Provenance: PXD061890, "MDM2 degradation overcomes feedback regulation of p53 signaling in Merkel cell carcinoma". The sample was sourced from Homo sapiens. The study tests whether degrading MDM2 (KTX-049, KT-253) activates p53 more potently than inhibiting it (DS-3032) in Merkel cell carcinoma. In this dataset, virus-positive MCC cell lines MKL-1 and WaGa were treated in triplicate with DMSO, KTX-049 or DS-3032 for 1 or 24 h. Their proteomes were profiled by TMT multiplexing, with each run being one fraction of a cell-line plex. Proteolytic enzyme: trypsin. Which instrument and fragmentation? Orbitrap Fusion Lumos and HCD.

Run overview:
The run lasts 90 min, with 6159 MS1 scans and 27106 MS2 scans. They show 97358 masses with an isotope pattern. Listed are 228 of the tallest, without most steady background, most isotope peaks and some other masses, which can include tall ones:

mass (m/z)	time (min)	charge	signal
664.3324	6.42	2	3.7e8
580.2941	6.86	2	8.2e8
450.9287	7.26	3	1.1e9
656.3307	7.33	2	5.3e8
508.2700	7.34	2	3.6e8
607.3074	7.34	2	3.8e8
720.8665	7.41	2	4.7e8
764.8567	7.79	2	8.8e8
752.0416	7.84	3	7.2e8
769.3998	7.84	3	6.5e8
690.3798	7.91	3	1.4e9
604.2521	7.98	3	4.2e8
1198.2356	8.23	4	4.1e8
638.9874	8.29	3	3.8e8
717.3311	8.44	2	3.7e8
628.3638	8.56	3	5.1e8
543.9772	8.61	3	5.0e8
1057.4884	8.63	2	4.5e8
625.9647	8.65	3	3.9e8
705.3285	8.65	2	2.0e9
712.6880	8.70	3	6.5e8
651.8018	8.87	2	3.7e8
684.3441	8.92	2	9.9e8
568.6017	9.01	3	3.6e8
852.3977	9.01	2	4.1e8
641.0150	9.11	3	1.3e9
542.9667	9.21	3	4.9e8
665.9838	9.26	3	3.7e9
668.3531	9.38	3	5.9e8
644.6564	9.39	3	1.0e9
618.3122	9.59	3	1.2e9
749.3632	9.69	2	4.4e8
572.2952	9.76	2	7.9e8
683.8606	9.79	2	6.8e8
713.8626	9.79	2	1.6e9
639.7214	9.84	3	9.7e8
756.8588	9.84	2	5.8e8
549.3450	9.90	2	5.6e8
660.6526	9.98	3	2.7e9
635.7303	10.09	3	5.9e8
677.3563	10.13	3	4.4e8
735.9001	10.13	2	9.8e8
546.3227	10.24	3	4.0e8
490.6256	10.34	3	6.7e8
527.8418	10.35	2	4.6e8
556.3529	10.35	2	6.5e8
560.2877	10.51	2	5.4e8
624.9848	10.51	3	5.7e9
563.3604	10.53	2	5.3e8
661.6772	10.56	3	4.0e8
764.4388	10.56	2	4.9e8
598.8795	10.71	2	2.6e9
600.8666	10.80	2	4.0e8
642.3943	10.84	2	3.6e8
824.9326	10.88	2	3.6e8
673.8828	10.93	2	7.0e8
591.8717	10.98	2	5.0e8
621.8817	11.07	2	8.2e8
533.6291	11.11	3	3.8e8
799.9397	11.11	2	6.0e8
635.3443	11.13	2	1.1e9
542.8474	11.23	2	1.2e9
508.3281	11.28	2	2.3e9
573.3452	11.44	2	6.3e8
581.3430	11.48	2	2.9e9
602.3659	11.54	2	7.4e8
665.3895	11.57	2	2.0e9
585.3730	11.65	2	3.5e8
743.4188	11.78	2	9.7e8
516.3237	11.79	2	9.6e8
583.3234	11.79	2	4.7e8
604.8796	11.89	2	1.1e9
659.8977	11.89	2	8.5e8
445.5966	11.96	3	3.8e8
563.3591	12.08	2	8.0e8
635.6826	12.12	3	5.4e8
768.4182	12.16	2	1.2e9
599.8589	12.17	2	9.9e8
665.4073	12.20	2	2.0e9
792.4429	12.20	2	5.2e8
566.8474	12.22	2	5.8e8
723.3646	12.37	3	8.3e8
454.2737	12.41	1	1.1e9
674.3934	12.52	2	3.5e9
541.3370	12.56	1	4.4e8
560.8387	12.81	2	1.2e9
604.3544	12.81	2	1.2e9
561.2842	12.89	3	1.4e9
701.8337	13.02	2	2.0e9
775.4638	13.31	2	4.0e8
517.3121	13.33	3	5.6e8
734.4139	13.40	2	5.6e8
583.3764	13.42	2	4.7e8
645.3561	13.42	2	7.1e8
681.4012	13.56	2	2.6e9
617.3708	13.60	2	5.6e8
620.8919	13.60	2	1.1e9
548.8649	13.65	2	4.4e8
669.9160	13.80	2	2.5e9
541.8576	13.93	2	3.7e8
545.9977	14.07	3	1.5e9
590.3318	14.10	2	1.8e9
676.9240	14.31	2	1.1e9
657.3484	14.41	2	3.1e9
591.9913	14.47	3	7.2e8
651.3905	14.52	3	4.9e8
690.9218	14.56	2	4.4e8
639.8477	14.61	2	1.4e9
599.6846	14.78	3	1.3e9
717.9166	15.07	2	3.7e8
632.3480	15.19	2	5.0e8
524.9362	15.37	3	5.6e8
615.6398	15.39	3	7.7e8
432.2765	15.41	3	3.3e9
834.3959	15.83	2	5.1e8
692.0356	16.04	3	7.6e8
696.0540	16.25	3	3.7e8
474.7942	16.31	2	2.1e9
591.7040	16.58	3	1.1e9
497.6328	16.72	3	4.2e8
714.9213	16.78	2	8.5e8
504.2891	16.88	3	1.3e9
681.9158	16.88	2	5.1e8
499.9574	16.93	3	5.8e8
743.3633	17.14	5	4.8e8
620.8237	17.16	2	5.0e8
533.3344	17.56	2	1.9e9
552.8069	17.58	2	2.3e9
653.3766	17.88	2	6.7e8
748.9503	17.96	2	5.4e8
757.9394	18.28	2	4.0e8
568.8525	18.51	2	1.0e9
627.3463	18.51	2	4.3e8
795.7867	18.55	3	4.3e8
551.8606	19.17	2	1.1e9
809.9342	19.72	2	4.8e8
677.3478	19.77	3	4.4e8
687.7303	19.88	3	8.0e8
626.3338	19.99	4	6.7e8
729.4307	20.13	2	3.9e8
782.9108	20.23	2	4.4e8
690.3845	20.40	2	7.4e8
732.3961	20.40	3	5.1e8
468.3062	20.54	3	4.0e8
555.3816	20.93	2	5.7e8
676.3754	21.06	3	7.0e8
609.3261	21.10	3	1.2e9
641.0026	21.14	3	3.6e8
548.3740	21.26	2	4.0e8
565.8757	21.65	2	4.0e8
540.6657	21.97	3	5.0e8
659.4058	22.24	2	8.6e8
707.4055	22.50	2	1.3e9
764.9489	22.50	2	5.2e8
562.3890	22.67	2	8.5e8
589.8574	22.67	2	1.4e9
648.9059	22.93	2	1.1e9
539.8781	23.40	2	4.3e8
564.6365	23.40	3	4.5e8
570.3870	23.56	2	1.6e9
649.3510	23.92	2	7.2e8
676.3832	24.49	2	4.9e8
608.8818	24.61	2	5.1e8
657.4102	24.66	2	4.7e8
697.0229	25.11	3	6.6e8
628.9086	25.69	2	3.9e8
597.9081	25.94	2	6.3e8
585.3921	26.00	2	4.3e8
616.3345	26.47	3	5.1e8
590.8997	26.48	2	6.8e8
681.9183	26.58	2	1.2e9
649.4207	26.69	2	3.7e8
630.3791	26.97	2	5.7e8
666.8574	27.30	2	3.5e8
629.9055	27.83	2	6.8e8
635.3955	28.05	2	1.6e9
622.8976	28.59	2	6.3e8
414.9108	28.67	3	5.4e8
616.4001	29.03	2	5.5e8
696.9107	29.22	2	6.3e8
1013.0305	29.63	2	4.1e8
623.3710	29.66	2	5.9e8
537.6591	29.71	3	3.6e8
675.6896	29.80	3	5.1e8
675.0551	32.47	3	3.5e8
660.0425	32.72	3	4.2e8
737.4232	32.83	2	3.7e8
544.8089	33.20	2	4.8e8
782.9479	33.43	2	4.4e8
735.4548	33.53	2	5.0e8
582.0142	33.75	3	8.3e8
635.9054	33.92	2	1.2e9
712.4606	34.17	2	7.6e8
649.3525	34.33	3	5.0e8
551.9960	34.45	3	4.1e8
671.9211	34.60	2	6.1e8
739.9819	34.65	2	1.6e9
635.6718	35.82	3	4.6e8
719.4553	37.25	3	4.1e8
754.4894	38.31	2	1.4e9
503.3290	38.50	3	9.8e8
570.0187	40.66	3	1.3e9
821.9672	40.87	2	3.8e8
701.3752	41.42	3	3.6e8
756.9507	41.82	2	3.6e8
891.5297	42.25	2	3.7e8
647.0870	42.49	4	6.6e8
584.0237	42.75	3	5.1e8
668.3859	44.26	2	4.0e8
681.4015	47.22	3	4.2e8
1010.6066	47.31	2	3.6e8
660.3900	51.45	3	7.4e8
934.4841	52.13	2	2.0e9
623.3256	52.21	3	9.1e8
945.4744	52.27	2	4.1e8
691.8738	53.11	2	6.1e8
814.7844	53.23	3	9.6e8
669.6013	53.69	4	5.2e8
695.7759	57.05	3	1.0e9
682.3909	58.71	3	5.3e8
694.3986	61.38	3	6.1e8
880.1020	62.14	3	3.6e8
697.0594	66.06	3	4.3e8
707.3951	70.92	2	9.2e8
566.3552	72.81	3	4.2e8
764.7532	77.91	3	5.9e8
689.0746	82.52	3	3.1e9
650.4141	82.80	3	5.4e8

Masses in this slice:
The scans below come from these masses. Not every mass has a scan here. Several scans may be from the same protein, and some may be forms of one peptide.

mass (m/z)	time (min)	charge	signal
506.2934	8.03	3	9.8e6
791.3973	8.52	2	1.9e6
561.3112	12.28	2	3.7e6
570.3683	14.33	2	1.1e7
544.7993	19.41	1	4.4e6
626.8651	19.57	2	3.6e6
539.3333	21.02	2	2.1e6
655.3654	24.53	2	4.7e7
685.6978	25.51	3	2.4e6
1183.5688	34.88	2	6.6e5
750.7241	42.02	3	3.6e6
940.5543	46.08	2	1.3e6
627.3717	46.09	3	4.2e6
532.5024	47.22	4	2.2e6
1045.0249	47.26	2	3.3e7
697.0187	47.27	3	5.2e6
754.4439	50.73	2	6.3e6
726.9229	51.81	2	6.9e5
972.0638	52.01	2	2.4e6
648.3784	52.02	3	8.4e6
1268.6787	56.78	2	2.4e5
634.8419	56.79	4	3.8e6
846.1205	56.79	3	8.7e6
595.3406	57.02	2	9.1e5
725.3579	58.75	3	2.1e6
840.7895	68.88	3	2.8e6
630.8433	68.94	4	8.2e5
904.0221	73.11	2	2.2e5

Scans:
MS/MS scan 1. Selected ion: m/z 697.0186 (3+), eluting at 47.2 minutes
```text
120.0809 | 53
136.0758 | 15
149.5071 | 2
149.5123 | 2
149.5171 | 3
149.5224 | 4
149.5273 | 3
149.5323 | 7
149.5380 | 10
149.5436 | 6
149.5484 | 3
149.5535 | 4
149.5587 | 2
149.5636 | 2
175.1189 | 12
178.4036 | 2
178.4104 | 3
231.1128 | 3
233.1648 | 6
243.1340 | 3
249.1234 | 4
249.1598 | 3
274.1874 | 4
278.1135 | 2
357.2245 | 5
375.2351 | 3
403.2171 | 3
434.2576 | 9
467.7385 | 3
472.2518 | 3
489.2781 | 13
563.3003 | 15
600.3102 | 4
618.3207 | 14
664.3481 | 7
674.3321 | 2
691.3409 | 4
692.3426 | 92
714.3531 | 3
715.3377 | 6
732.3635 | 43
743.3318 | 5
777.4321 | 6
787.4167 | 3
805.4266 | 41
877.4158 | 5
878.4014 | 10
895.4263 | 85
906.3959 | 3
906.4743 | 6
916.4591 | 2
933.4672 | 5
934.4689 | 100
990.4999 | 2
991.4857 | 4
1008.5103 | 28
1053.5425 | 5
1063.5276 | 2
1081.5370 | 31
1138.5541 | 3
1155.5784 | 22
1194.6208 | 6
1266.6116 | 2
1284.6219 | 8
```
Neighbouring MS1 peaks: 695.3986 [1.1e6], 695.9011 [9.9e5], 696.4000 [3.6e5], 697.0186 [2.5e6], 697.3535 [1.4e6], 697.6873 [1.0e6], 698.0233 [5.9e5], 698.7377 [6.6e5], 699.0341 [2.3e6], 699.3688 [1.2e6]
Ions assigned: 175.1189 is y1 | 274.1874 is y2 | 375.2351 is y3 | 489.2781 is y4 | 618.3207 is y5 | 732.3635 is y6 | 895.4263 is y7 | 1008.5103 is y8 | 1155.5784 is y9 | 1284.6219 is y10 | 434.2576 is b1 | 563.3003 is b2 | 692.3426 is b3 | 805.4266 is b4 | 934.4689 is b5 | 1081.5370 is b6 | 1194.6208 is b7 | 357.2245 is y3-H2O | 472.2518 is y4-NH3 | 600.3102 is y5-H2O | 714.3531 is y6-H2O | 715.3377 is y6-NH3 | 877.4158 is y7-H2O | 878.4014 is y7-NH3 | 990.4999 is y8-H2O | 991.4857 is y8-NH3 | 1138.5541 is y9-NH3 | 1266.6116 is y10-H2O | 674.3321 is b3-H2O | 787.4167 is b4-H2O | 916.4591 is b5-H2O | 1063.5276 is b6-H2O | 664.3481 is a3 | 777.4321 is a4 | 906.4743 is a5 | 1053.5425 is a6 | 691.3409 is p-NH3 3+ | 243.1340 is internal EI | 278.1135 is internal YN | 120.0809 is immonium F | 136.0758 is immonium Y
Suggested sequence: (tmtpro)-EEEIEFLYNENTVR (99%)

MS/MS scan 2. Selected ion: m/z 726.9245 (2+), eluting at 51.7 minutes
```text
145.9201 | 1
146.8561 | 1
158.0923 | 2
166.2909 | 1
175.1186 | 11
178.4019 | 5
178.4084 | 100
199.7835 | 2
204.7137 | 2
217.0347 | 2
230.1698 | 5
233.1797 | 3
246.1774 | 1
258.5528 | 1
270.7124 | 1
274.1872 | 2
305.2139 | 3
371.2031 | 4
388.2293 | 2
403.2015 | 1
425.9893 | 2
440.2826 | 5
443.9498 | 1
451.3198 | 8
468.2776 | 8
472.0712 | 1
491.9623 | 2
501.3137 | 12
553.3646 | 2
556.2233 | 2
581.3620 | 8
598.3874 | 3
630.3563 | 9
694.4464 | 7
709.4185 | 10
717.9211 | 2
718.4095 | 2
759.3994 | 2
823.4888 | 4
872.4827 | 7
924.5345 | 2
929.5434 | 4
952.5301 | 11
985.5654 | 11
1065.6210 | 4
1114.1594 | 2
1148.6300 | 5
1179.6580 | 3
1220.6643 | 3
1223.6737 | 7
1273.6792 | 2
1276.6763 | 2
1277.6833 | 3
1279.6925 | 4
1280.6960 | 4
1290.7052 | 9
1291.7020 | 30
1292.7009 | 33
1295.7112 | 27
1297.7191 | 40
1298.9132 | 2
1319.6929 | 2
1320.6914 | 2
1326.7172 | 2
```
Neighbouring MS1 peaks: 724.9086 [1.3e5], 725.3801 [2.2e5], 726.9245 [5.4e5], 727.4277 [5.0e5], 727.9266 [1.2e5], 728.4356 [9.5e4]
Ions assigned: 175.1186 is y1 | 274.1872 is y2 | 388.2293 is y3 | 501.3137 is y4 | 630.3563 is y5 | 759.3994 is y6 | 872.4827 is y7 | 985.5654 is y8 | 468.2776 is b1 | 581.3620 is b2 | 694.4464 is b3 | 823.4888 is b4 | 952.5301 is b5 | 1065.6210 is b6 | 1179.6580 is b7 | 158.0923 is y1-NH3 | 371.2031 is y3-NH3 | 440.2826 is a1 | 553.3646 is a2 | 924.5345 is a5 | 717.9211 is p-H2O 2+ | 718.4095 is p-NH3 2+ | 305.2139 is intact tag
Suggested sequence: (tmtpro)-YIIEELNVR (99%)

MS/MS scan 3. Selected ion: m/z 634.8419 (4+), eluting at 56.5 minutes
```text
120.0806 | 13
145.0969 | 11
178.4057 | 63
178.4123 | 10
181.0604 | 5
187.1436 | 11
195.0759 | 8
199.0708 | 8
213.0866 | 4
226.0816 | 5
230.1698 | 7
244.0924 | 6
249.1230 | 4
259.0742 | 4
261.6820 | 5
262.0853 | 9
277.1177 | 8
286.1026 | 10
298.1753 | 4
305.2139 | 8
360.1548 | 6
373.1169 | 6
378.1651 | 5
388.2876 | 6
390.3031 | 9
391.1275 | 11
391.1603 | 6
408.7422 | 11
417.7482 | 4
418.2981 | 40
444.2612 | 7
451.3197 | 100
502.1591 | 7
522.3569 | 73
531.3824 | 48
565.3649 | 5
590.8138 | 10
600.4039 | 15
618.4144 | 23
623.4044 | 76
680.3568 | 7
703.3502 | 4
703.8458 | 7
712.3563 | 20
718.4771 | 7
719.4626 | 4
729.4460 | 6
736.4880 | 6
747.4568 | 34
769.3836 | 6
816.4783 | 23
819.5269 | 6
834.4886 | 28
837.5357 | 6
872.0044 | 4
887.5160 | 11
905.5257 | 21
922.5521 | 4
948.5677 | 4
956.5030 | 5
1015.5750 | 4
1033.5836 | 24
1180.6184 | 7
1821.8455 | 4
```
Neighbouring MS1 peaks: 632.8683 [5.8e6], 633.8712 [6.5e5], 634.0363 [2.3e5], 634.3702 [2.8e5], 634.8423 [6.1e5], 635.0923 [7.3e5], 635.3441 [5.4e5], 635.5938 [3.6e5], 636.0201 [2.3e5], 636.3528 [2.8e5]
Ions assigned: 451.3197 is y1 | 522.3569 is y2 | 261.6820 is y2 2+ | 623.4044 is y3 | 736.4880 is y4 | 837.5357 is y5 | 418.2981 is b1 | 531.3824 is b2 | 618.4144 is b3 | 747.4568 is b4 | 834.4886 is b5 | 905.5257 is b6 | 1033.5836 is b7 | 1180.6184 is b8 | 718.4771 is y4-H2O | 719.4626 is y4-NH3 | 819.5269 is y5-H2O | 948.5677 is y6-H2O | 600.4039 is b3-H2O | 729.4460 is b4-H2O | 816.4783 is b5-H2O | 887.5160 is b6-H2O | 1015.5750 is b7-H2O | 390.3031 is a1 | 226.0816 is internal NE-H2O | 244.0924 is internal NE | 249.1230 is internal EF-CO | 262.0853 is internal M(ox)N | 277.1177 is internal EF | 360.1548 is internal FET-H2O | 373.1169 is internal M(ox)NE-H2O | 378.1651 is internal FET | 391.1275 is internal M(ox)NE | 391.1603 is internal NEF | 120.0806 is immonium F | 305.2139 is intact tag
Suggested sequence: (tmtpro)-IISESAQM(ox)NEFETLTAK(tmtpro) (99%)

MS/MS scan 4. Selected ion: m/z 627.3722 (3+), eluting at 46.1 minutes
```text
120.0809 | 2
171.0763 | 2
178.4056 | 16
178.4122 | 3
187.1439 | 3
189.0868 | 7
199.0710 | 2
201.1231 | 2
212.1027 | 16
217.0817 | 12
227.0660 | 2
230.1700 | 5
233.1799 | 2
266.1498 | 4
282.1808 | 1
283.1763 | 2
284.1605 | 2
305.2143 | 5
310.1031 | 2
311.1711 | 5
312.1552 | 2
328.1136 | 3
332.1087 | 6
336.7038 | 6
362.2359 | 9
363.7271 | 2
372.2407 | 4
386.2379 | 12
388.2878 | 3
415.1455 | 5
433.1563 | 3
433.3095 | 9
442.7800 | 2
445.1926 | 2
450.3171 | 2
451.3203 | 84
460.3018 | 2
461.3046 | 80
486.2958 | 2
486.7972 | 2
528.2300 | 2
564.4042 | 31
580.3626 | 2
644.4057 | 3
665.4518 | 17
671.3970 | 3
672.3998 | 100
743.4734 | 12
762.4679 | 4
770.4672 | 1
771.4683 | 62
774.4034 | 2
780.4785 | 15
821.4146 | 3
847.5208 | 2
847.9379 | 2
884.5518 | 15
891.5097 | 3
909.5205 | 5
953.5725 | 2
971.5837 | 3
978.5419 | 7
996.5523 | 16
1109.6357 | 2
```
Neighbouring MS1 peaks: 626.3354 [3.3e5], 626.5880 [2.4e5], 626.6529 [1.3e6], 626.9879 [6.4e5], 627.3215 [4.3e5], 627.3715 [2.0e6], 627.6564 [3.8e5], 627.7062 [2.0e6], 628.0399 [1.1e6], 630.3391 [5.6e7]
Ions assigned: 451.3203 is y1 | 564.4042 is y2 | 665.4518 is y3 | 780.4785 is y4 | 909.5205 is y5 | 996.5523 is y6 | 1109.6357 is y7 | 362.2359 is b1 | 461.3046 is b2 | 672.3998 is b4 | 771.4683 is b5 | 884.5518 is b6 | 971.5837 is b7 | 762.4679 is y4-H2O | 891.5097 is y5-H2O | 978.5419 is y6-H2O | 953.5725 is b7-H2O | 433.3095 is a2 | 644.4057 is a4 | 743.4734 is a5 | 189.0868 is internal SE-CO | 199.0710 is internal SE-H2O | 201.1231 is internal IS | 212.1027 is internal PN | 217.0817 is internal SE | 311.1711 is internal VPN | 332.1087 is internal SED | 433.1563 is internal SEDT | 445.1926 is internal ISED | 305.2143 is intact tag
Suggested sequence: (tmtpro)-GVPNVISEDTLK(tmtpro) (99%)

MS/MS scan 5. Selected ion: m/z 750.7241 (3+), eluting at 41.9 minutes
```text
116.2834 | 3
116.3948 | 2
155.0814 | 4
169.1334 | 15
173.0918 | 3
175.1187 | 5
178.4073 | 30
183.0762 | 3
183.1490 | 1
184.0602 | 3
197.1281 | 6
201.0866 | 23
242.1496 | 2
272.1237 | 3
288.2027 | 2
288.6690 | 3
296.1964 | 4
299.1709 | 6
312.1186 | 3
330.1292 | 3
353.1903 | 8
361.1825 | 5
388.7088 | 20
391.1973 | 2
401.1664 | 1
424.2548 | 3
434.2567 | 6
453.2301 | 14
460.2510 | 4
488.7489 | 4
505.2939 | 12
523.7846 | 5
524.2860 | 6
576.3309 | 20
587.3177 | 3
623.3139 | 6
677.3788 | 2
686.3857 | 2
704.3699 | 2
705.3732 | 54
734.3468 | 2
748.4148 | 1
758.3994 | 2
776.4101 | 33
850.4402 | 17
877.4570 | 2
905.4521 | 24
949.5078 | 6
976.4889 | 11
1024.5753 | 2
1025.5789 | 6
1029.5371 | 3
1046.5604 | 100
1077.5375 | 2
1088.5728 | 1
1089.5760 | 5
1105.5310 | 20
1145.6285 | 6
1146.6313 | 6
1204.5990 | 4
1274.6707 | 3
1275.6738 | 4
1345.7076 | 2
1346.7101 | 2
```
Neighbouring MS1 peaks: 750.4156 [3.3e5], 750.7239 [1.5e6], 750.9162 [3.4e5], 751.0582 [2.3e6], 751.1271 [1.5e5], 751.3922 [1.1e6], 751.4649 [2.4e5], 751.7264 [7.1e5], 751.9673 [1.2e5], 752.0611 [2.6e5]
Ions assigned: 175.1187 is y1 | 361.1825 is y3 | 460.2510 is y4 | 623.3139 is y5 | 850.4402 is y7 | 949.5078 is y8 | 1046.5604 is y9 | 523.7846 is y9 2+ | 1145.6285 is y10 | 1274.6707 is y11 | 1345.7076 is y12 | 434.2567 is b1 | 505.2939 is b2 | 576.3309 is b3 | 705.3732 is b4 | 776.4101 is b5 | 905.4521 is b6 | 976.4889 is b7 | 1105.5310 is b8 | 1204.5990 is b9 | 734.3468 is y6-NH3 | 1029.5371 is y9-NH3 | 758.3994 is b5-H2O | 677.3788 is a4 | 748.4148 is a5 | 877.4570 is a6 | 1077.5375 is a8 | 169.1334 is internal VP-CO | 173.0918 is internal AE-CO | 183.0762 is internal AE-H2O | 197.1281 is internal VP | 201.0866 is internal AE | 272.1237 is internal AAE | 296.1964 is internal VPV | 312.1186 is internal EAE-H2O | 330.1292 is internal EAE | 391.1973 is internal VQY | 401.1664 is internal AEAE | 424.2548 is internal PVVQ | 587.3177 is internal PVVQY | 686.3857 is internal PVVQYV | 524.2860 is y9 2+ iso1 | 1146.6313 is y10 iso1 | 1275.6738 is y11 iso1 | 1346.7101 is y12 iso1
Suggested sequence: (tmtpro)-EAAEAEAEVPVVQYVGER (99%)

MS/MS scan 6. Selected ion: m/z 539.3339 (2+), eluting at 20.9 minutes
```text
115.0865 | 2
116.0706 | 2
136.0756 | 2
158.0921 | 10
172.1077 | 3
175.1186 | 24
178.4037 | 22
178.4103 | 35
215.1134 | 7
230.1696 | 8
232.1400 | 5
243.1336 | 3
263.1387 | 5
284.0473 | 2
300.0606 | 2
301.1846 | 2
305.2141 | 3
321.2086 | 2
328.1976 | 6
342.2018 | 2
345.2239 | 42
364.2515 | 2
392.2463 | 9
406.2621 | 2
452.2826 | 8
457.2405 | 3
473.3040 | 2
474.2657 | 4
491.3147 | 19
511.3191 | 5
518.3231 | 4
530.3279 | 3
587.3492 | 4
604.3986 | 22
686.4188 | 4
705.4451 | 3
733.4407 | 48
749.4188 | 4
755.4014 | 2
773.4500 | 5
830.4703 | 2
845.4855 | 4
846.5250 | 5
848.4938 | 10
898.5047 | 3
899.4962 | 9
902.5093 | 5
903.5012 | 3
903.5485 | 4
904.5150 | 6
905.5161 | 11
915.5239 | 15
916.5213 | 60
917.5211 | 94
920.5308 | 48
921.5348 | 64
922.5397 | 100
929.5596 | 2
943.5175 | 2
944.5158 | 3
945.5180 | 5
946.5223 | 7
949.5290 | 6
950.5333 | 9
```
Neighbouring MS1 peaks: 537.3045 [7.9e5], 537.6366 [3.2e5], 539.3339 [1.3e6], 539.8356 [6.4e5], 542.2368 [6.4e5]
Ions assigned: 175.1186 is y1 | 232.1400 is y2 | 345.2239 is y3 | 474.2657 is y4 | 587.3492 is y5 | 686.4188 is y6 | 392.2463 is b1 | 491.3147 is b2 | 604.3986 is b3 | 733.4407 is b4 | 846.5250 is b5 | 903.5485 is b6 | 158.0921 is y1-NH3 | 215.1134 is y2-NH3 | 328.1976 is y3-NH3 | 457.2405 is y4-NH3 | 473.3040 is b2-H2O | 364.2515 is a1 | 705.4451 is a4 | 530.3279 is p-H2O 2+ | 342.2018 is internal VIE | 305.2141 is intact tag
Suggested sequence: (tmtpro)-SVIELGR (99%)

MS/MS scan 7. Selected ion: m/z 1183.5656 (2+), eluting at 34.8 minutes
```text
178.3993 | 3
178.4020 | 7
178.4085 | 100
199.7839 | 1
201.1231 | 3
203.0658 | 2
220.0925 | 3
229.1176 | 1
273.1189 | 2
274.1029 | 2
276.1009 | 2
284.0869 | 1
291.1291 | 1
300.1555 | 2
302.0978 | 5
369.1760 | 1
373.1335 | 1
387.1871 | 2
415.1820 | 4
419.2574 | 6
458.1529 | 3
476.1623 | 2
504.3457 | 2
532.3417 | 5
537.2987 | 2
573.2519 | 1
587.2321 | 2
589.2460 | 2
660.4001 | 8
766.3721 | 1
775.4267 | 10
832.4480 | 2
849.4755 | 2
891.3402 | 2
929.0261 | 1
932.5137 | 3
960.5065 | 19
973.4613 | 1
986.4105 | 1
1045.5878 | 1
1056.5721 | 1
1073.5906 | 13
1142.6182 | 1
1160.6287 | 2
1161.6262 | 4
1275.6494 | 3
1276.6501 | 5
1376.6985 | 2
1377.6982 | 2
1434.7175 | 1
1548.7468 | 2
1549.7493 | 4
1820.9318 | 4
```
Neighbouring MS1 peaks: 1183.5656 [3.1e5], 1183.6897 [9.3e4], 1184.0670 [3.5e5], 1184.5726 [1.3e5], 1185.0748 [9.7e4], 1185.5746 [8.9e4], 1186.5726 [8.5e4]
Ions assigned: 220.0925 is y2 | 291.1291 is y3 | 419.2574 is b1 | 532.3417 is b2 | 660.4001 is b3 | 775.4267 is b4 | 832.4480 is b5 | 960.5065 is b6 | 1073.5906 is b7 | 1160.6287 is b8 | 1275.6494 is b9 | 1376.6985 is b10 | 1548.7468 is b12 | 203.0658 is y2-NH3 | 273.1189 is y3-H2O | 274.1029 is y3-NH3 | 387.1871 is y4-NH3 | 1056.5721 is b7-NH3 | 1142.6182 is b8-H2O | 504.3457 is a2 | 932.5137 is a6 | 284.0869 is internal GED-H2O | 300.1555 is internal LGE | 302.0978 is internal GED | 415.1820 is internal DLGE | 1276.6501 is b9 iso1 | 1377.6982 is b10 iso1 | 1549.7493 is b12 iso1
Suggested sequence: (tmtpro)-NLQDGQISDTGDLGEDIASN (99%)

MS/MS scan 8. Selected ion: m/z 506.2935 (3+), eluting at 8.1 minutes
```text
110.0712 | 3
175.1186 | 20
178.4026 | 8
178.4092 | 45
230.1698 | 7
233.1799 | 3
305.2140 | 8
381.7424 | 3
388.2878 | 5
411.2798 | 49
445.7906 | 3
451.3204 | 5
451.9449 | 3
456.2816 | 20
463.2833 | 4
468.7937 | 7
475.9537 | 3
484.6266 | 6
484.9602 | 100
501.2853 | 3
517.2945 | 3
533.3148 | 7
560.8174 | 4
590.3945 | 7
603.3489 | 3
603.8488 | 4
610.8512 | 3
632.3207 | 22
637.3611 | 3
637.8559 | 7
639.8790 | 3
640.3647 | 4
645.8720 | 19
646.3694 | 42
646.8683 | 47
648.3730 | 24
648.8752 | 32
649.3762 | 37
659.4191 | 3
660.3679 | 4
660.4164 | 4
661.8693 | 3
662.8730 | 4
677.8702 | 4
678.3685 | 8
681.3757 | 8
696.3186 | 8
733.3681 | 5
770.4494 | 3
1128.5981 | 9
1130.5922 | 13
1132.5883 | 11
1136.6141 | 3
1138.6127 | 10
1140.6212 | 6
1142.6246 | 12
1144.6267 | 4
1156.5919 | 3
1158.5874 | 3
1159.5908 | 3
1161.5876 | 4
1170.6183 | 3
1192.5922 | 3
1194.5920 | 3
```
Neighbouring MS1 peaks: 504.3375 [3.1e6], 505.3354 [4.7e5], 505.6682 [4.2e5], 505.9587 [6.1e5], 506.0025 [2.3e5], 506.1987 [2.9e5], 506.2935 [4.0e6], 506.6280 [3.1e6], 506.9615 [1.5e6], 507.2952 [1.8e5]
Ions assigned: 175.1186 is y1 | 411.2798 is y4 2+ | 468.7937 is y5 2+ | 533.3148 is y6 2+ | 696.3186 is b3 | 590.3945 is y2-NH3 | 517.2945 is b2-CH4SO | 632.3207 is b3-CH4SO | 733.3681 is b4-CH4SO | 662.8730 is b6-H2O 2+ | 484.9602 is p-CH4SO 3+ | 305.2140 is intact tag
Suggested sequence: (tmtpro)-M(ox)EDTLK(tmtpro)R (90%)

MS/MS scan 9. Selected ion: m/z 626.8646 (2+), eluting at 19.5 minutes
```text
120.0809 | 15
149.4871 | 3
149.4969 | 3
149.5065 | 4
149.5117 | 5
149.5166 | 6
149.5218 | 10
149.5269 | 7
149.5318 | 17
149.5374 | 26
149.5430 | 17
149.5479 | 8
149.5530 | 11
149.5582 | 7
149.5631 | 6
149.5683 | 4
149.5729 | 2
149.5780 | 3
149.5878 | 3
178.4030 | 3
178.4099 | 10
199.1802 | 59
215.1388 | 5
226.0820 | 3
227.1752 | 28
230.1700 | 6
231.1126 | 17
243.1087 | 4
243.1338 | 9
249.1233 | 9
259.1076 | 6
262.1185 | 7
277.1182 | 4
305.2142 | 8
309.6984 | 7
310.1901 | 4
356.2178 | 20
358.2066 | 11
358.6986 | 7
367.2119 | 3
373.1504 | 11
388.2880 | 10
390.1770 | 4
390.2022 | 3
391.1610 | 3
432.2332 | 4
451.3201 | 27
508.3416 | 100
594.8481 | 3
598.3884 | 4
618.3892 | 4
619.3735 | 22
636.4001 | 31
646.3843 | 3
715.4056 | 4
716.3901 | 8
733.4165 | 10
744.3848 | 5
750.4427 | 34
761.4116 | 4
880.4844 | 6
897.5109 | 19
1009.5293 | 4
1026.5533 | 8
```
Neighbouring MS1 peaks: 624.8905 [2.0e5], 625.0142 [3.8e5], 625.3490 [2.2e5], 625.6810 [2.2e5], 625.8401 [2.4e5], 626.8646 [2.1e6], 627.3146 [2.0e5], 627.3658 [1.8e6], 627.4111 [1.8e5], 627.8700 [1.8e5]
Ions assigned: 451.3201 is y1 | 508.3416 is y2 | 636.4001 is y3 | 750.4427 is y4 | 897.5109 is y5 | 1026.5533 is y6 | 227.1752 is b2 | 356.2178 is b3 | 618.3892 is y3-H2O | 619.3735 is y3-NH3 | 733.4165 is y4-NH3 | 367.2119 is y4-NH3 2+ | 880.4844 is y5-NH3 | 1009.5293 is y6-NH3 | 199.1802 is a2 | 215.1388 is internal LE-CO | 243.1087 is internal NQ | 243.1338 is internal LE | 249.1233 is internal EF-CO | 259.1076 is internal EF-H2O | 262.1185 is internal FN | 277.1182 is internal EF | 373.1504 is internal EFN-H2O | 390.1770 is internal FNQ | 390.2022 is internal LEF | 391.1610 is internal EFN | 120.0809 is immonium F | 305.2142 is intact tag
Suggested sequence: LLEFNQGK(tmtpro) (99%)

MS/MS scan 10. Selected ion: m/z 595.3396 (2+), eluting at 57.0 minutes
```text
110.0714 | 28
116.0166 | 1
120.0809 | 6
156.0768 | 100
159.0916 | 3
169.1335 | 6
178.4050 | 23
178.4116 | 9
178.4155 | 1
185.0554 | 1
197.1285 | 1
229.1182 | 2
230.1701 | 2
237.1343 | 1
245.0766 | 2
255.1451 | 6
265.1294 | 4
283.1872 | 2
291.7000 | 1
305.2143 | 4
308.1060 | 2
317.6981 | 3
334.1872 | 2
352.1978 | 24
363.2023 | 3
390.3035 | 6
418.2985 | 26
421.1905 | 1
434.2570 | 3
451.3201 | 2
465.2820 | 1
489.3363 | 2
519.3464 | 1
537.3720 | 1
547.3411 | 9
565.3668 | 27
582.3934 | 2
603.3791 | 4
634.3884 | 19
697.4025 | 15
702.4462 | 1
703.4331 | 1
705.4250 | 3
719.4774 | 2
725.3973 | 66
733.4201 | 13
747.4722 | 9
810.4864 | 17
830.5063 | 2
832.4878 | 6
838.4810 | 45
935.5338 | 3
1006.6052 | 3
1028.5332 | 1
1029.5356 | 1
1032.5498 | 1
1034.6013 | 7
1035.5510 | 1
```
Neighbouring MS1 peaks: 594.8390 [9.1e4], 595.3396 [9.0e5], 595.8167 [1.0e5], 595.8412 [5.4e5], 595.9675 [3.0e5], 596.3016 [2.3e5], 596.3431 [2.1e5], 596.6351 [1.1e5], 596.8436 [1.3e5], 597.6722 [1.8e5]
Ions assigned: 156.0768 is y1 | 255.1451 is y2 | 352.1978 is y3 | 465.2820 is y4 | 418.2985 is b1 | 565.3668 is b2 | 725.3973 is b3 | 838.4810 is b4 | 935.5338 is b5 | 1034.6013 is b6 | 237.1343 is y2-H2O | 334.1872 is y3-H2O | 390.3035 is a1 | 537.3720 is a2 | 697.4025 is a3 | 810.4864 is a4 | 1006.6052 is a6 | 169.1335 is internal PV-CO | 197.1285 is internal PV | 308.1060 is internal FC(cam) | 421.1905 is internal FC(cam)I | 110.0714 is immonium H | 120.0809 is immonium F | 305.2143 is intact tag
Suggested sequence: (tmtpro)-LFC(cam)IPVH (99%)

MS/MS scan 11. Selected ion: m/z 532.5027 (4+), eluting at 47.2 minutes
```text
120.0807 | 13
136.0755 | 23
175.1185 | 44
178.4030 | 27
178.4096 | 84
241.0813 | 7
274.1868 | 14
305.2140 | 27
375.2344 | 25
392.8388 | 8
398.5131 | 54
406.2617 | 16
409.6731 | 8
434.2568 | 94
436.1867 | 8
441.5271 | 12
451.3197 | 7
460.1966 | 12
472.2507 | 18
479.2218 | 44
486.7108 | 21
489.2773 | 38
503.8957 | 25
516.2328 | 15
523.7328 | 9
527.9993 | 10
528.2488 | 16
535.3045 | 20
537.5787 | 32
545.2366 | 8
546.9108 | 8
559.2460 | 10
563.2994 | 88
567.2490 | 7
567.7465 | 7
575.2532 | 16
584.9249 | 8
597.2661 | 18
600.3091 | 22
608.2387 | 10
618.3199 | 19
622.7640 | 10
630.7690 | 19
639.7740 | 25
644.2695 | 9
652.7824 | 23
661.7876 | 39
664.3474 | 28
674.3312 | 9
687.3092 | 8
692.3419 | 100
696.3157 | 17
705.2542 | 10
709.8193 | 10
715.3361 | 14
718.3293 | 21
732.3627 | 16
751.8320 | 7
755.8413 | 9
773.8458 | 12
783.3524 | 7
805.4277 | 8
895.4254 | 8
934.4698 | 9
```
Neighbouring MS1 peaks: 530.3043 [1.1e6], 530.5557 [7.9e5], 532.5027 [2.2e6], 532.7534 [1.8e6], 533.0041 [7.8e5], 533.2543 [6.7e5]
Ions assigned: nothing assigned
Suggested sequence: no confident match

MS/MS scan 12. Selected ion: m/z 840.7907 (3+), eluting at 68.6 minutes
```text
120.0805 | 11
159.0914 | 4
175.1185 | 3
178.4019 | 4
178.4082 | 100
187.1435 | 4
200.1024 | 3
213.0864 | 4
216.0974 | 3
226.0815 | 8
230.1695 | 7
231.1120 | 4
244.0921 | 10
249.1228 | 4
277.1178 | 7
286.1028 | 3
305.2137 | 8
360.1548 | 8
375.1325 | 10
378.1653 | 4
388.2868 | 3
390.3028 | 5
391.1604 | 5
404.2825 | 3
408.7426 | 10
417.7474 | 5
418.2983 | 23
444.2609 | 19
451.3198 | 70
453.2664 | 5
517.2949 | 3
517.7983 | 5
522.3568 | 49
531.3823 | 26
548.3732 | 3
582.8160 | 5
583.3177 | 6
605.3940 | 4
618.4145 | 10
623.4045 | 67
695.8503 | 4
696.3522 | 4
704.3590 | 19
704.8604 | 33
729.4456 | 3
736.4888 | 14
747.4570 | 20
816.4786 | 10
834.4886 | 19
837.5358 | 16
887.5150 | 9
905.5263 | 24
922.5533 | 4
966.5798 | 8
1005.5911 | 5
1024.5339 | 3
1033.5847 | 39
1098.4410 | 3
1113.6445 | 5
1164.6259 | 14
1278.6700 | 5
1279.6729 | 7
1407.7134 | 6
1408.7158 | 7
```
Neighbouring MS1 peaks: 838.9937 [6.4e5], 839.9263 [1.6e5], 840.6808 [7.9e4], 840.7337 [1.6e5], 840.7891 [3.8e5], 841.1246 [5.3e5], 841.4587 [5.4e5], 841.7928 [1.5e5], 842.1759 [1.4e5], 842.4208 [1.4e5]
Relative to scan 3, the neutral mass is about 15.99 Da lighter. The peaks in common include scan 3's b5, b6, b7, y1, y2, y3, y4 and y5. Moved by the same mass: scan 3's b8 to 1164.6259.
Ions assigned: 451.3198 is y1 | 522.3568 is y2 | 623.4045 is y3 | 736.4888 is y4 | 837.5358 is y5 | 966.5798 is y6 | 1113.6445 is y7 | 418.2983 is b1 | 531.3823 is b2 | 618.4145 is b3 | 747.4570 is b4 | 834.4886 is b5 | 905.5263 is b6 | 1033.5847 is b7 | 1164.6259 is b8 | 1278.6700 is b9 | 1407.7134 is b10 | 605.3940 is y3-H2O | 729.4456 is b4-H2O | 816.4786 is b5-H2O | 887.5150 is b6-H2O | 390.3028 is a1 | 1005.5911 is a7 | 200.1024 is internal AQ | 216.0974 is internal NE-CO | 226.0815 is internal NE-H2O | 244.0921 is internal NE | 249.1228 is internal EF-CO | 277.1178 is internal EF | 360.1548 is internal FET-H2O | 375.1325 is internal MNE | 378.1653 is internal FET | 391.1604 is internal NEF | 120.0805 is immonium F | 305.2137 is intact tag | 1279.6729 is b9 iso1 | 1408.7158 is b10 iso1
Suggested sequence: (tmtpro)-IISESAQMNEFETLTAK(tmtpro) (99%)

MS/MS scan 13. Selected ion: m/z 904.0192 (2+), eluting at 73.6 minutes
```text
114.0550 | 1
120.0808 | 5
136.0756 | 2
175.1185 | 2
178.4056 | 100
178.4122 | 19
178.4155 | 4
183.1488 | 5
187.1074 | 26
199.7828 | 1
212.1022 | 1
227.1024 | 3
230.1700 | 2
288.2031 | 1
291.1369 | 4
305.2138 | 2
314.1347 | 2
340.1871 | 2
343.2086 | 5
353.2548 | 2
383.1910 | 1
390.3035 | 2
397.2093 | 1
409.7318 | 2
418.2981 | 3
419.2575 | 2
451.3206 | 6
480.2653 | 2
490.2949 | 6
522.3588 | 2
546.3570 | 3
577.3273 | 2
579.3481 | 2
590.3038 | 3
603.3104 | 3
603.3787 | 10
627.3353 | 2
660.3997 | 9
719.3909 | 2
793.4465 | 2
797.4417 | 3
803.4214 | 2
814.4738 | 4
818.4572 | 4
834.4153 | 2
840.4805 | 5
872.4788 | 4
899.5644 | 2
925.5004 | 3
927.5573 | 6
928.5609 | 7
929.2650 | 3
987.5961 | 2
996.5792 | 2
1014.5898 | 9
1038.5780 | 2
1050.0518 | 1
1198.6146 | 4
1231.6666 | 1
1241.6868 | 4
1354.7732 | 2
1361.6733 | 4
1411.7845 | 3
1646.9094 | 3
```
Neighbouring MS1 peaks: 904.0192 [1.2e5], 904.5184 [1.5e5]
Ions assigned: 187.1074 is y2 | 793.4465 is y8 | 419.2575 is b1 | 490.2949 is b2 | 603.3787 is b3 | 660.3997 is b4 | 814.4738 is b6 | 927.5573 is b7 | 1014.5898 is b8 | 797.4417 is b6-NH3 | 996.5792 is b8-H2O | 899.5644 is a7 | 212.1022 is internal GPG | 314.1347 is internal SPE | 340.1871 is internal PEL | 397.2093 is internal PELG | 305.2138 is intact tag | 928.5609 is b7 iso1
Suggested sequence: (tmtpro)-NALGPGLSPELGPLPA (99%)

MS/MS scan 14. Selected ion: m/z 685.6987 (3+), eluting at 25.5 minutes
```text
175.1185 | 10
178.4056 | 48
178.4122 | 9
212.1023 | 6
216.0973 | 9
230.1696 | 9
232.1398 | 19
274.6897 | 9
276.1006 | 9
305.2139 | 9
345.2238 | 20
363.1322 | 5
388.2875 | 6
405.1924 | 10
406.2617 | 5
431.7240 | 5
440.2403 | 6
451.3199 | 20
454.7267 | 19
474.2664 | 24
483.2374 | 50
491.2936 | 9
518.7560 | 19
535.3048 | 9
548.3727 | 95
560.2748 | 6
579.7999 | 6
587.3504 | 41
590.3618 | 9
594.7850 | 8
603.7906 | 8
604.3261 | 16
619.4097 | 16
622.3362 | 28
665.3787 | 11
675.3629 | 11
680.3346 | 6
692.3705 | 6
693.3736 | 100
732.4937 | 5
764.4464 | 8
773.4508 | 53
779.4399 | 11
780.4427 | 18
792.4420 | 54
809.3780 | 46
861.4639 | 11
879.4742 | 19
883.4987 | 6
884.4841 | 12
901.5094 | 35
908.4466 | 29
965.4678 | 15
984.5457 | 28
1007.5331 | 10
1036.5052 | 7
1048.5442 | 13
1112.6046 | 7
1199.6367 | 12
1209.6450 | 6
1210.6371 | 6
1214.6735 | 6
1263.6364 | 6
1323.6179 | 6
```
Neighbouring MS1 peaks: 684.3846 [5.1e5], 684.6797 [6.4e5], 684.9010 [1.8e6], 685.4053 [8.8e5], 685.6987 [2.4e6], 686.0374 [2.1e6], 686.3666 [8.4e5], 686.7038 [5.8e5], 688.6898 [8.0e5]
Compared with scan 6, the neutral mass is about 977.42 Da heavier. Shared peaks include that scan's y1, y2, y3, y4 and y5.
Ions assigned: 175.1185 is y1 | 232.1398 is y2 | 345.2238 is y3 | 474.2664 is y4 | 587.3504 is y5 | 773.4508 is y7 | 901.5094 is y8 | 1048.5442 is y9 | 1263.6364 is y11 | 406.2617 is b1 | 535.3048 is b2 | 622.3362 is b3 | 693.3736 is b4 | 792.4420 is b5 | 879.4742 is b6 | 1007.5331 is b7 | 883.4987 is y8-H2O | 884.4841 is y8-NH3 | 984.5457 is y9-CH4SO | 1112.6046 is y10-CH4SO | 579.7999 is y10-H2O 2+ | 1199.6367 is y11-CH4SO | 604.3261 is b3-H2O | 675.3629 is b4-H2O | 861.4639 is b6-H2O | 665.3787 is a4 | 764.4464 is a5 | 216.0973 is internal SQ | 276.1006 is internal QM(ox) | 363.1322 is internal SQM(ox) | 305.2139 is intact tag
Suggested sequence: (tmtpro)-TESAVSQM(ox)QSVIELGR (99%)

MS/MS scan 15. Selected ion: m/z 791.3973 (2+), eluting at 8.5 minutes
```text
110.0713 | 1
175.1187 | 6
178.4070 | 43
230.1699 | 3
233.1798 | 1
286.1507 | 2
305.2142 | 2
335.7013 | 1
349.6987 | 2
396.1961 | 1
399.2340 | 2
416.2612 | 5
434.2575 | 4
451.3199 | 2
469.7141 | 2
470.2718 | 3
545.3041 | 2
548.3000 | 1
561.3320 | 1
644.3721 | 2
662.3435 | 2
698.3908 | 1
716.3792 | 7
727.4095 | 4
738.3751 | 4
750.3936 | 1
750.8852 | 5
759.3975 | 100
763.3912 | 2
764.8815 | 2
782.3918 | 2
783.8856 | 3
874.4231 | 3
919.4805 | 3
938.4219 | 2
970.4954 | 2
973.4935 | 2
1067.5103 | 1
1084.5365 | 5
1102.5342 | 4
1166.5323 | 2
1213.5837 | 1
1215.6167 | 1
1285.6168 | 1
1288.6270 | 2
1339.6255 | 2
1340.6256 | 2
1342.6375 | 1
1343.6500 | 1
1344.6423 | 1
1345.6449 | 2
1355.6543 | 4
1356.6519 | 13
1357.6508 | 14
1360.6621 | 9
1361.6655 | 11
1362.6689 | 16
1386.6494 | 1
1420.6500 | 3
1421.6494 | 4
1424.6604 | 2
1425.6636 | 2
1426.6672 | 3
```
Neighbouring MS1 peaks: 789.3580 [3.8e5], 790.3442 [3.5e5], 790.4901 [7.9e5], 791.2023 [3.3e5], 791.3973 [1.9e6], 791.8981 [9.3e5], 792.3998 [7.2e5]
Ions assigned: 175.1187 is y1 | 416.2612 is y3 | 545.3041 is y4 | 644.3721 is y5 | 434.2575 is b1 | 548.3000 is b2 | 662.3435 is b3 | 938.4219 is b5 | 1166.5323 is b7 | 286.1507 is y2-NH3 | 399.2340 is y3-NH3 | 727.4095 is y6-CH4SO | 970.4954 is y8-CH4SO | 1084.5365 is y9-CH4SO | 874.4231 is b5-CH4SO | 973.4935 is b6-CH4SO | 1102.5342 is b7-CH4SO | 1215.6167 is b8-CH4SO | 759.3975 is p-CH4SO 2+ | 782.3918 is p-H2O 2+ | 305.2142 is intact tag
Suggested sequence: (tmtpro)-ENNEM(ox)VELQR (90%)

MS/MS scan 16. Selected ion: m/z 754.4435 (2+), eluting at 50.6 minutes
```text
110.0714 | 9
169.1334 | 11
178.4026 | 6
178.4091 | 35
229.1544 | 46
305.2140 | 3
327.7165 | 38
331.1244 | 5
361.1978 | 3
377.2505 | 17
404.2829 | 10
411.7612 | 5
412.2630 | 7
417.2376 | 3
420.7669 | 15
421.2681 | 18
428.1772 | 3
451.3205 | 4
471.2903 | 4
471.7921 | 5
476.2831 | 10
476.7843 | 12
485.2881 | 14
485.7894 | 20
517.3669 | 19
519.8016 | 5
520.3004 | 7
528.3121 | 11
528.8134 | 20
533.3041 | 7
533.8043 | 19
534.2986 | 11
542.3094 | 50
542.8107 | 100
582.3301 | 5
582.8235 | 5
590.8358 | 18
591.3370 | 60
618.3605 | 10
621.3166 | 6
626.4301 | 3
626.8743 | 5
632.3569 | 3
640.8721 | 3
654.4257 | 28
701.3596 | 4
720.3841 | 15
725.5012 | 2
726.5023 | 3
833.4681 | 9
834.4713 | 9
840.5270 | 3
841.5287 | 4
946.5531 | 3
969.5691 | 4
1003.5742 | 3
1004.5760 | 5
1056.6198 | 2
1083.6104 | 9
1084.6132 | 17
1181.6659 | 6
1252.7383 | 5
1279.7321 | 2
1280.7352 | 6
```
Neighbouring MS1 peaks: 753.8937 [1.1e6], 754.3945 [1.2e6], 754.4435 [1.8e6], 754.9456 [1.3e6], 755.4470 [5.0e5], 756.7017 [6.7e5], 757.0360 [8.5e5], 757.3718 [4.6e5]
Ions assigned: 229.1544 is y2 | 404.2829 is b1 | 517.3669 is b2 | 654.4257 is b3 | 840.5270 is b5 | 420.7669 is b5 2+ | 969.5691 is b6 | 485.2881 is b6 2+ | 1083.6104 is b7 | 542.3094 is b7 2+ | 590.8358 is b8 2+ | 1279.7321 is b9 | 411.7612 is b5-H2O 2+ | 476.2831 is b6-H2O 2+ | 533.3041 is b7-H2O 2+ | 626.4301 is a3 | 331.1244 is internal SEN | 428.1772 is internal SENP | 110.0714 is immonium H | 305.2140 is intact tag
Suggested sequence: (tmtpro)-VLHVSENPVPL (99%)

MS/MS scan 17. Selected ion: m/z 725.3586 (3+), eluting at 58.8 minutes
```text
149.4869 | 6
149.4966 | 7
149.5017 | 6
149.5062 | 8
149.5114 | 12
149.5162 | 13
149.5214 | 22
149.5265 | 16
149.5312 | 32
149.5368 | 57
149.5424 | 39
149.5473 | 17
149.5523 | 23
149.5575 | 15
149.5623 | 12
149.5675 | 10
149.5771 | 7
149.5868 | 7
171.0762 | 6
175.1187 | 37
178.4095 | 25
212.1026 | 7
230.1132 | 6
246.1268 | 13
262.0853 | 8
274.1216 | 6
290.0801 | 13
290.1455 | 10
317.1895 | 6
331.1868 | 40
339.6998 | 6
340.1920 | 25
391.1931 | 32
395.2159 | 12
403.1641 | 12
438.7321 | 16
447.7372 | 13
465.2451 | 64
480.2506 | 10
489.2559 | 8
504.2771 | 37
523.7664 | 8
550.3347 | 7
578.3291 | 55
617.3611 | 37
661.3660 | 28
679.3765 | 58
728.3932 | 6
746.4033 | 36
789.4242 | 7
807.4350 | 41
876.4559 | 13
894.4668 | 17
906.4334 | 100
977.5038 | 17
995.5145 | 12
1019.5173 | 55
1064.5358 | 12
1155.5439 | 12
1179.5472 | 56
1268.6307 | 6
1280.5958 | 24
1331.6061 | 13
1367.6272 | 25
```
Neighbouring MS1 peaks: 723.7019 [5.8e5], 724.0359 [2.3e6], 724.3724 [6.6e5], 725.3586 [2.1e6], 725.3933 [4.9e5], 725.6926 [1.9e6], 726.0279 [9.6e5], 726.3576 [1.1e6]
Ions assigned: 175.1187 is y1 | 290.1455 is y2 | 391.1931 is y3 | 504.2771 is y4 | 617.3611 is y5 | 746.4033 is y6 | 906.4334 is y7 | 1019.5173 is y8 | 1179.5472 is y9 | 1280.5958 is y10 | 1367.6272 is y11 | 465.2451 is b1 | 578.3291 is b2 | 679.3765 is b3 | 807.4350 is b4 | 894.4668 is b5 | 995.5145 is b6 | 1155.5439 is b7 | 1268.6307 is b8 | 728.3932 is y6-H2O | 661.3660 is b3-H2O | 789.4242 is b4-H2O | 876.4559 is b5-H2O | 977.5038 is b6-H2O | 550.3347 is a2 | 212.1026 is internal TQ-H2O | 230.1132 is internal TQ | 246.1268 is internal C(cam)L-CO | 262.0853 is internal TC(cam) | 274.1216 is internal C(cam)L | 290.0801 is internal C(cam)E | 403.1641 is internal LC(cam)E
Suggested sequence: (tmtpro)-C(cam)LTQSTC(cam)LC(cam)ELLTDR (99%)

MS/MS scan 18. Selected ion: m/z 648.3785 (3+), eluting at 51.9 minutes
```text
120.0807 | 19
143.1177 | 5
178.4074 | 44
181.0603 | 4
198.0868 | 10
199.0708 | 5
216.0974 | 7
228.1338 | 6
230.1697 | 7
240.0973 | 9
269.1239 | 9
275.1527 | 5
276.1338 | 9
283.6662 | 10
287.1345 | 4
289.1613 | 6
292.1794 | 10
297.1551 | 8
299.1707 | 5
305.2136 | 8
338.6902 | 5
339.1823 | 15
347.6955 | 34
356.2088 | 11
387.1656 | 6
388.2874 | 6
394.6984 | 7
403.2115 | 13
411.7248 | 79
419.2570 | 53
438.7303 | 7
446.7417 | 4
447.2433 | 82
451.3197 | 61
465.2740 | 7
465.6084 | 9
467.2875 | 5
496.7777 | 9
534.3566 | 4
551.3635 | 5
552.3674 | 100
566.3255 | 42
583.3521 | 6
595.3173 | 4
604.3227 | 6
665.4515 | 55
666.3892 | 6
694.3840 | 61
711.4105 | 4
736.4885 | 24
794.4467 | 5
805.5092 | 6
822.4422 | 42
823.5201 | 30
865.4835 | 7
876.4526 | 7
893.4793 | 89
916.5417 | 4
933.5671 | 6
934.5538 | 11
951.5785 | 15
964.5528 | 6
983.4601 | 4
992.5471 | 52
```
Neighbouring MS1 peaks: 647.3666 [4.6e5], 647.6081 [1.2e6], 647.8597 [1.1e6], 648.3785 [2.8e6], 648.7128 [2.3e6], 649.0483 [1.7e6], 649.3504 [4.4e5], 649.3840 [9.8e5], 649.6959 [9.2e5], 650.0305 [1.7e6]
Ions assigned: 451.3197 is y1 | 552.3674 is y2 | 665.4515 is y3 | 736.4885 is y4 | 823.5201 is y5 | 951.5785 is y6 | 419.2570 is b1 | 566.3255 is b2 | 694.3840 is b3 | 822.4422 is b4 | 893.4793 is b5 | 992.5471 is b6 | 534.3566 is y2-H2O | 805.5092 is y5-H2O | 933.5671 is y6-H2O | 934.5538 is y6-NH3 | 467.2875 is y6-H2O 2+ | 876.4526 is b5-NH3 | 666.3892 is a3 | 794.4467 is a4 | 865.4835 is a5 | 964.5528 is a6 | 198.0868 is internal QS-H2O | 216.0974 is internal QS | 228.1338 is internal VQ | 269.1239 is internal QSA-H2O | 276.1338 is internal FQ | 287.1345 is internal QSA | 299.1707 is internal QAV | 120.0807 is immonium F | 305.2136 is intact tag
Suggested sequence: (tmtpro)-NFQQAVQSALTK(tmtpro) (99%)

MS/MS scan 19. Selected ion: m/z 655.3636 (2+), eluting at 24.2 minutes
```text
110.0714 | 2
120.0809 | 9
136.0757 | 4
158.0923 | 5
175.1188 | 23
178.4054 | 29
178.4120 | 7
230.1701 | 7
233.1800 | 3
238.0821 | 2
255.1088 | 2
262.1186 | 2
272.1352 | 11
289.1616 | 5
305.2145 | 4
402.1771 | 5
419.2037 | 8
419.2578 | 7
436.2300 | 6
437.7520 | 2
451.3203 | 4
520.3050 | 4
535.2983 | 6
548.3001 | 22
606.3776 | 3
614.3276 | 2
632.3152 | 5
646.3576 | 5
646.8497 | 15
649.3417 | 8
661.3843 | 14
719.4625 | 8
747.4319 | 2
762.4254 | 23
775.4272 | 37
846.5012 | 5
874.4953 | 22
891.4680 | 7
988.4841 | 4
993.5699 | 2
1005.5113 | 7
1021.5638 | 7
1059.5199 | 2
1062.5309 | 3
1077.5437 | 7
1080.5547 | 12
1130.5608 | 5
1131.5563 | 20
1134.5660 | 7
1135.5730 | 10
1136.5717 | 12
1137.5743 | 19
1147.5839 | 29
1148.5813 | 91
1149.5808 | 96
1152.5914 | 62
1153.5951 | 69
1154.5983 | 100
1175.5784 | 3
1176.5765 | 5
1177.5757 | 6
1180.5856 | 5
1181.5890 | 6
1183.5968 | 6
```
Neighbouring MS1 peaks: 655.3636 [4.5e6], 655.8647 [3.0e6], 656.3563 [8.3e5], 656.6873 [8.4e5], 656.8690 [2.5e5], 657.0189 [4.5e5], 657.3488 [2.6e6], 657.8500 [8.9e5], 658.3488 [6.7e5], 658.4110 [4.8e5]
Ions assigned: 175.1188 is y1 | 289.1616 is y2 | 436.2300 is y3 | 535.2983 is y4 | 649.3417 is y5 | 762.4254 is y6 | 891.4680 is y7 | 419.2578 is b1 | 548.3001 is b2 | 661.3843 is b3 | 775.4272 is b4 | 874.4953 is b5 | 1021.5638 is b6 | 158.0923 is y1-NH3 | 272.1352 is y2-NH3 | 419.2037 is y3-NH3 | 632.3152 is y5-NH3 | 520.3050 is a2 | 747.4319 is a4 | 846.5012 is a5 | 993.5699 is a6 | 646.3576 is p-H2O 2+ | 646.8497 is p-NH3 2+ | 120.0809 is immonium F | 305.2145 is intact tag
Suggested sequence: (tmtpro)-NELNVFNR (99%)

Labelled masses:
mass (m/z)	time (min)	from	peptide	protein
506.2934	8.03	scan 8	(tmtpro)-M(ox)EDTLK(tmtpro)R	GARS1
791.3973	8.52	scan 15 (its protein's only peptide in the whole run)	(tmtpro)-ENNEM(ox)VELQR	BICD1 (rests on one peptide)
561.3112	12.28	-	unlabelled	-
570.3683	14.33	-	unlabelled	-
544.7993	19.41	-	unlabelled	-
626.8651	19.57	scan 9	LLEFNQGK(tmtpro)	GARS1
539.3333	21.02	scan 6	(tmtpro)-SVIELGR	IARS1
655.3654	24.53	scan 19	(tmtpro)-NELNVFNR	KIF21A
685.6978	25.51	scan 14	(tmtpro)-TESAVSQM(ox)QSVIELGR	IARS1
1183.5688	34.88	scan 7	(tmtpro)-NLQDGQISDTGDLGEDIASN	KIF21A
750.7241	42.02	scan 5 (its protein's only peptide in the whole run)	(tmtpro)-EAAEAEAEVPVVQYVGER	RCC1L (rests on one peptide)
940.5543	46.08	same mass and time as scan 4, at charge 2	(tmtpro)-GVPNVISEDTLK(tmtpro)	FHIP2A
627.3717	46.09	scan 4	(tmtpro)-GVPNVISEDTLK(tmtpro)	FHIP2A
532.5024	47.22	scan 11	unlabelled	-
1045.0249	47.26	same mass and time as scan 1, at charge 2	(tmtpro)-EEEIEFLYNENTVR	IARS1
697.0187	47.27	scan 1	(tmtpro)-EEEIEFLYNENTVR	IARS1
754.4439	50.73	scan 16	(tmtpro)-VLHVSENPVPL	LRRC47
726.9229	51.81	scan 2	(tmtpro)-YIIEELNVR	IARS1
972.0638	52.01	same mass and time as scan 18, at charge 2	(tmtpro)-NFQQAVQSALTK(tmtpro)	TP53BP2
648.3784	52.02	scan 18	(tmtpro)-NFQQAVQSALTK(tmtpro)	TP53BP2
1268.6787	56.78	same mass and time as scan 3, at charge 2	(tmtpro)-IISESAQM(ox)NEFETLTAK(tmtpro)	KIF21A
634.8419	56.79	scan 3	(tmtpro)-IISESAQM(ox)NEFETLTAK(tmtpro)	KIF21A
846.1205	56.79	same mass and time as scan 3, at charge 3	(tmtpro)-IISESAQM(ox)NEFETLTAK(tmtpro)	KIF21A
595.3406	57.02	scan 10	(tmtpro)-LFC(cam)IPVH	IMPA1
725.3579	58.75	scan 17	(tmtpro)-C(cam)LTQSTC(cam)LC(cam)ELLTDR	FHIP2A
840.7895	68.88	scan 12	(tmtpro)-IISESAQMNEFETLTAK(tmtpro)	KIF21A
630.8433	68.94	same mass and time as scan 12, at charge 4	(tmtpro)-IISESAQMNEFETLTAK(tmtpro)	KIF21A
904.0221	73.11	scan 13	(tmtpro)-NALGPGLSPELGPLPA	LRRC47

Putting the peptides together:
- Scans 1, 2, 6 and 14: 4 peptides of Isoleucine--tRNA ligase, cytoplasmic (IARS1, P41252). These scans cover residues 673-686, 818-833 and 869-877 of its 1262 residues.
- Scans 3, 7, 12 and 19: 3 peptides of Kinesin-like protein KIF21A (KIF21A, Q7Z4S6). These scans cover residues 253-269, 1282-1289 and 1655-1674 of its 1674 residues.
- Scans 4 and 17: 2 peptides of FHF complex subunit HOOK interacting protein 2A (FHIP2A, Q5W0V3). These scans cover residues 184-195 and 298-312 of its 765 residues.
- Scans 8 and 9: 2 peptides of Glycine--tRNA ligase (GARS1, P41250). These scans cover residues 124-130 and 311-318 of its 739 residues.
- Scans 13 and 16: 2 peptides of Leucine-rich repeat-containing protein 47 (LRRC47, Q8N1G4). These scans cover residues 85-100 and 311-321 of its 583 residues.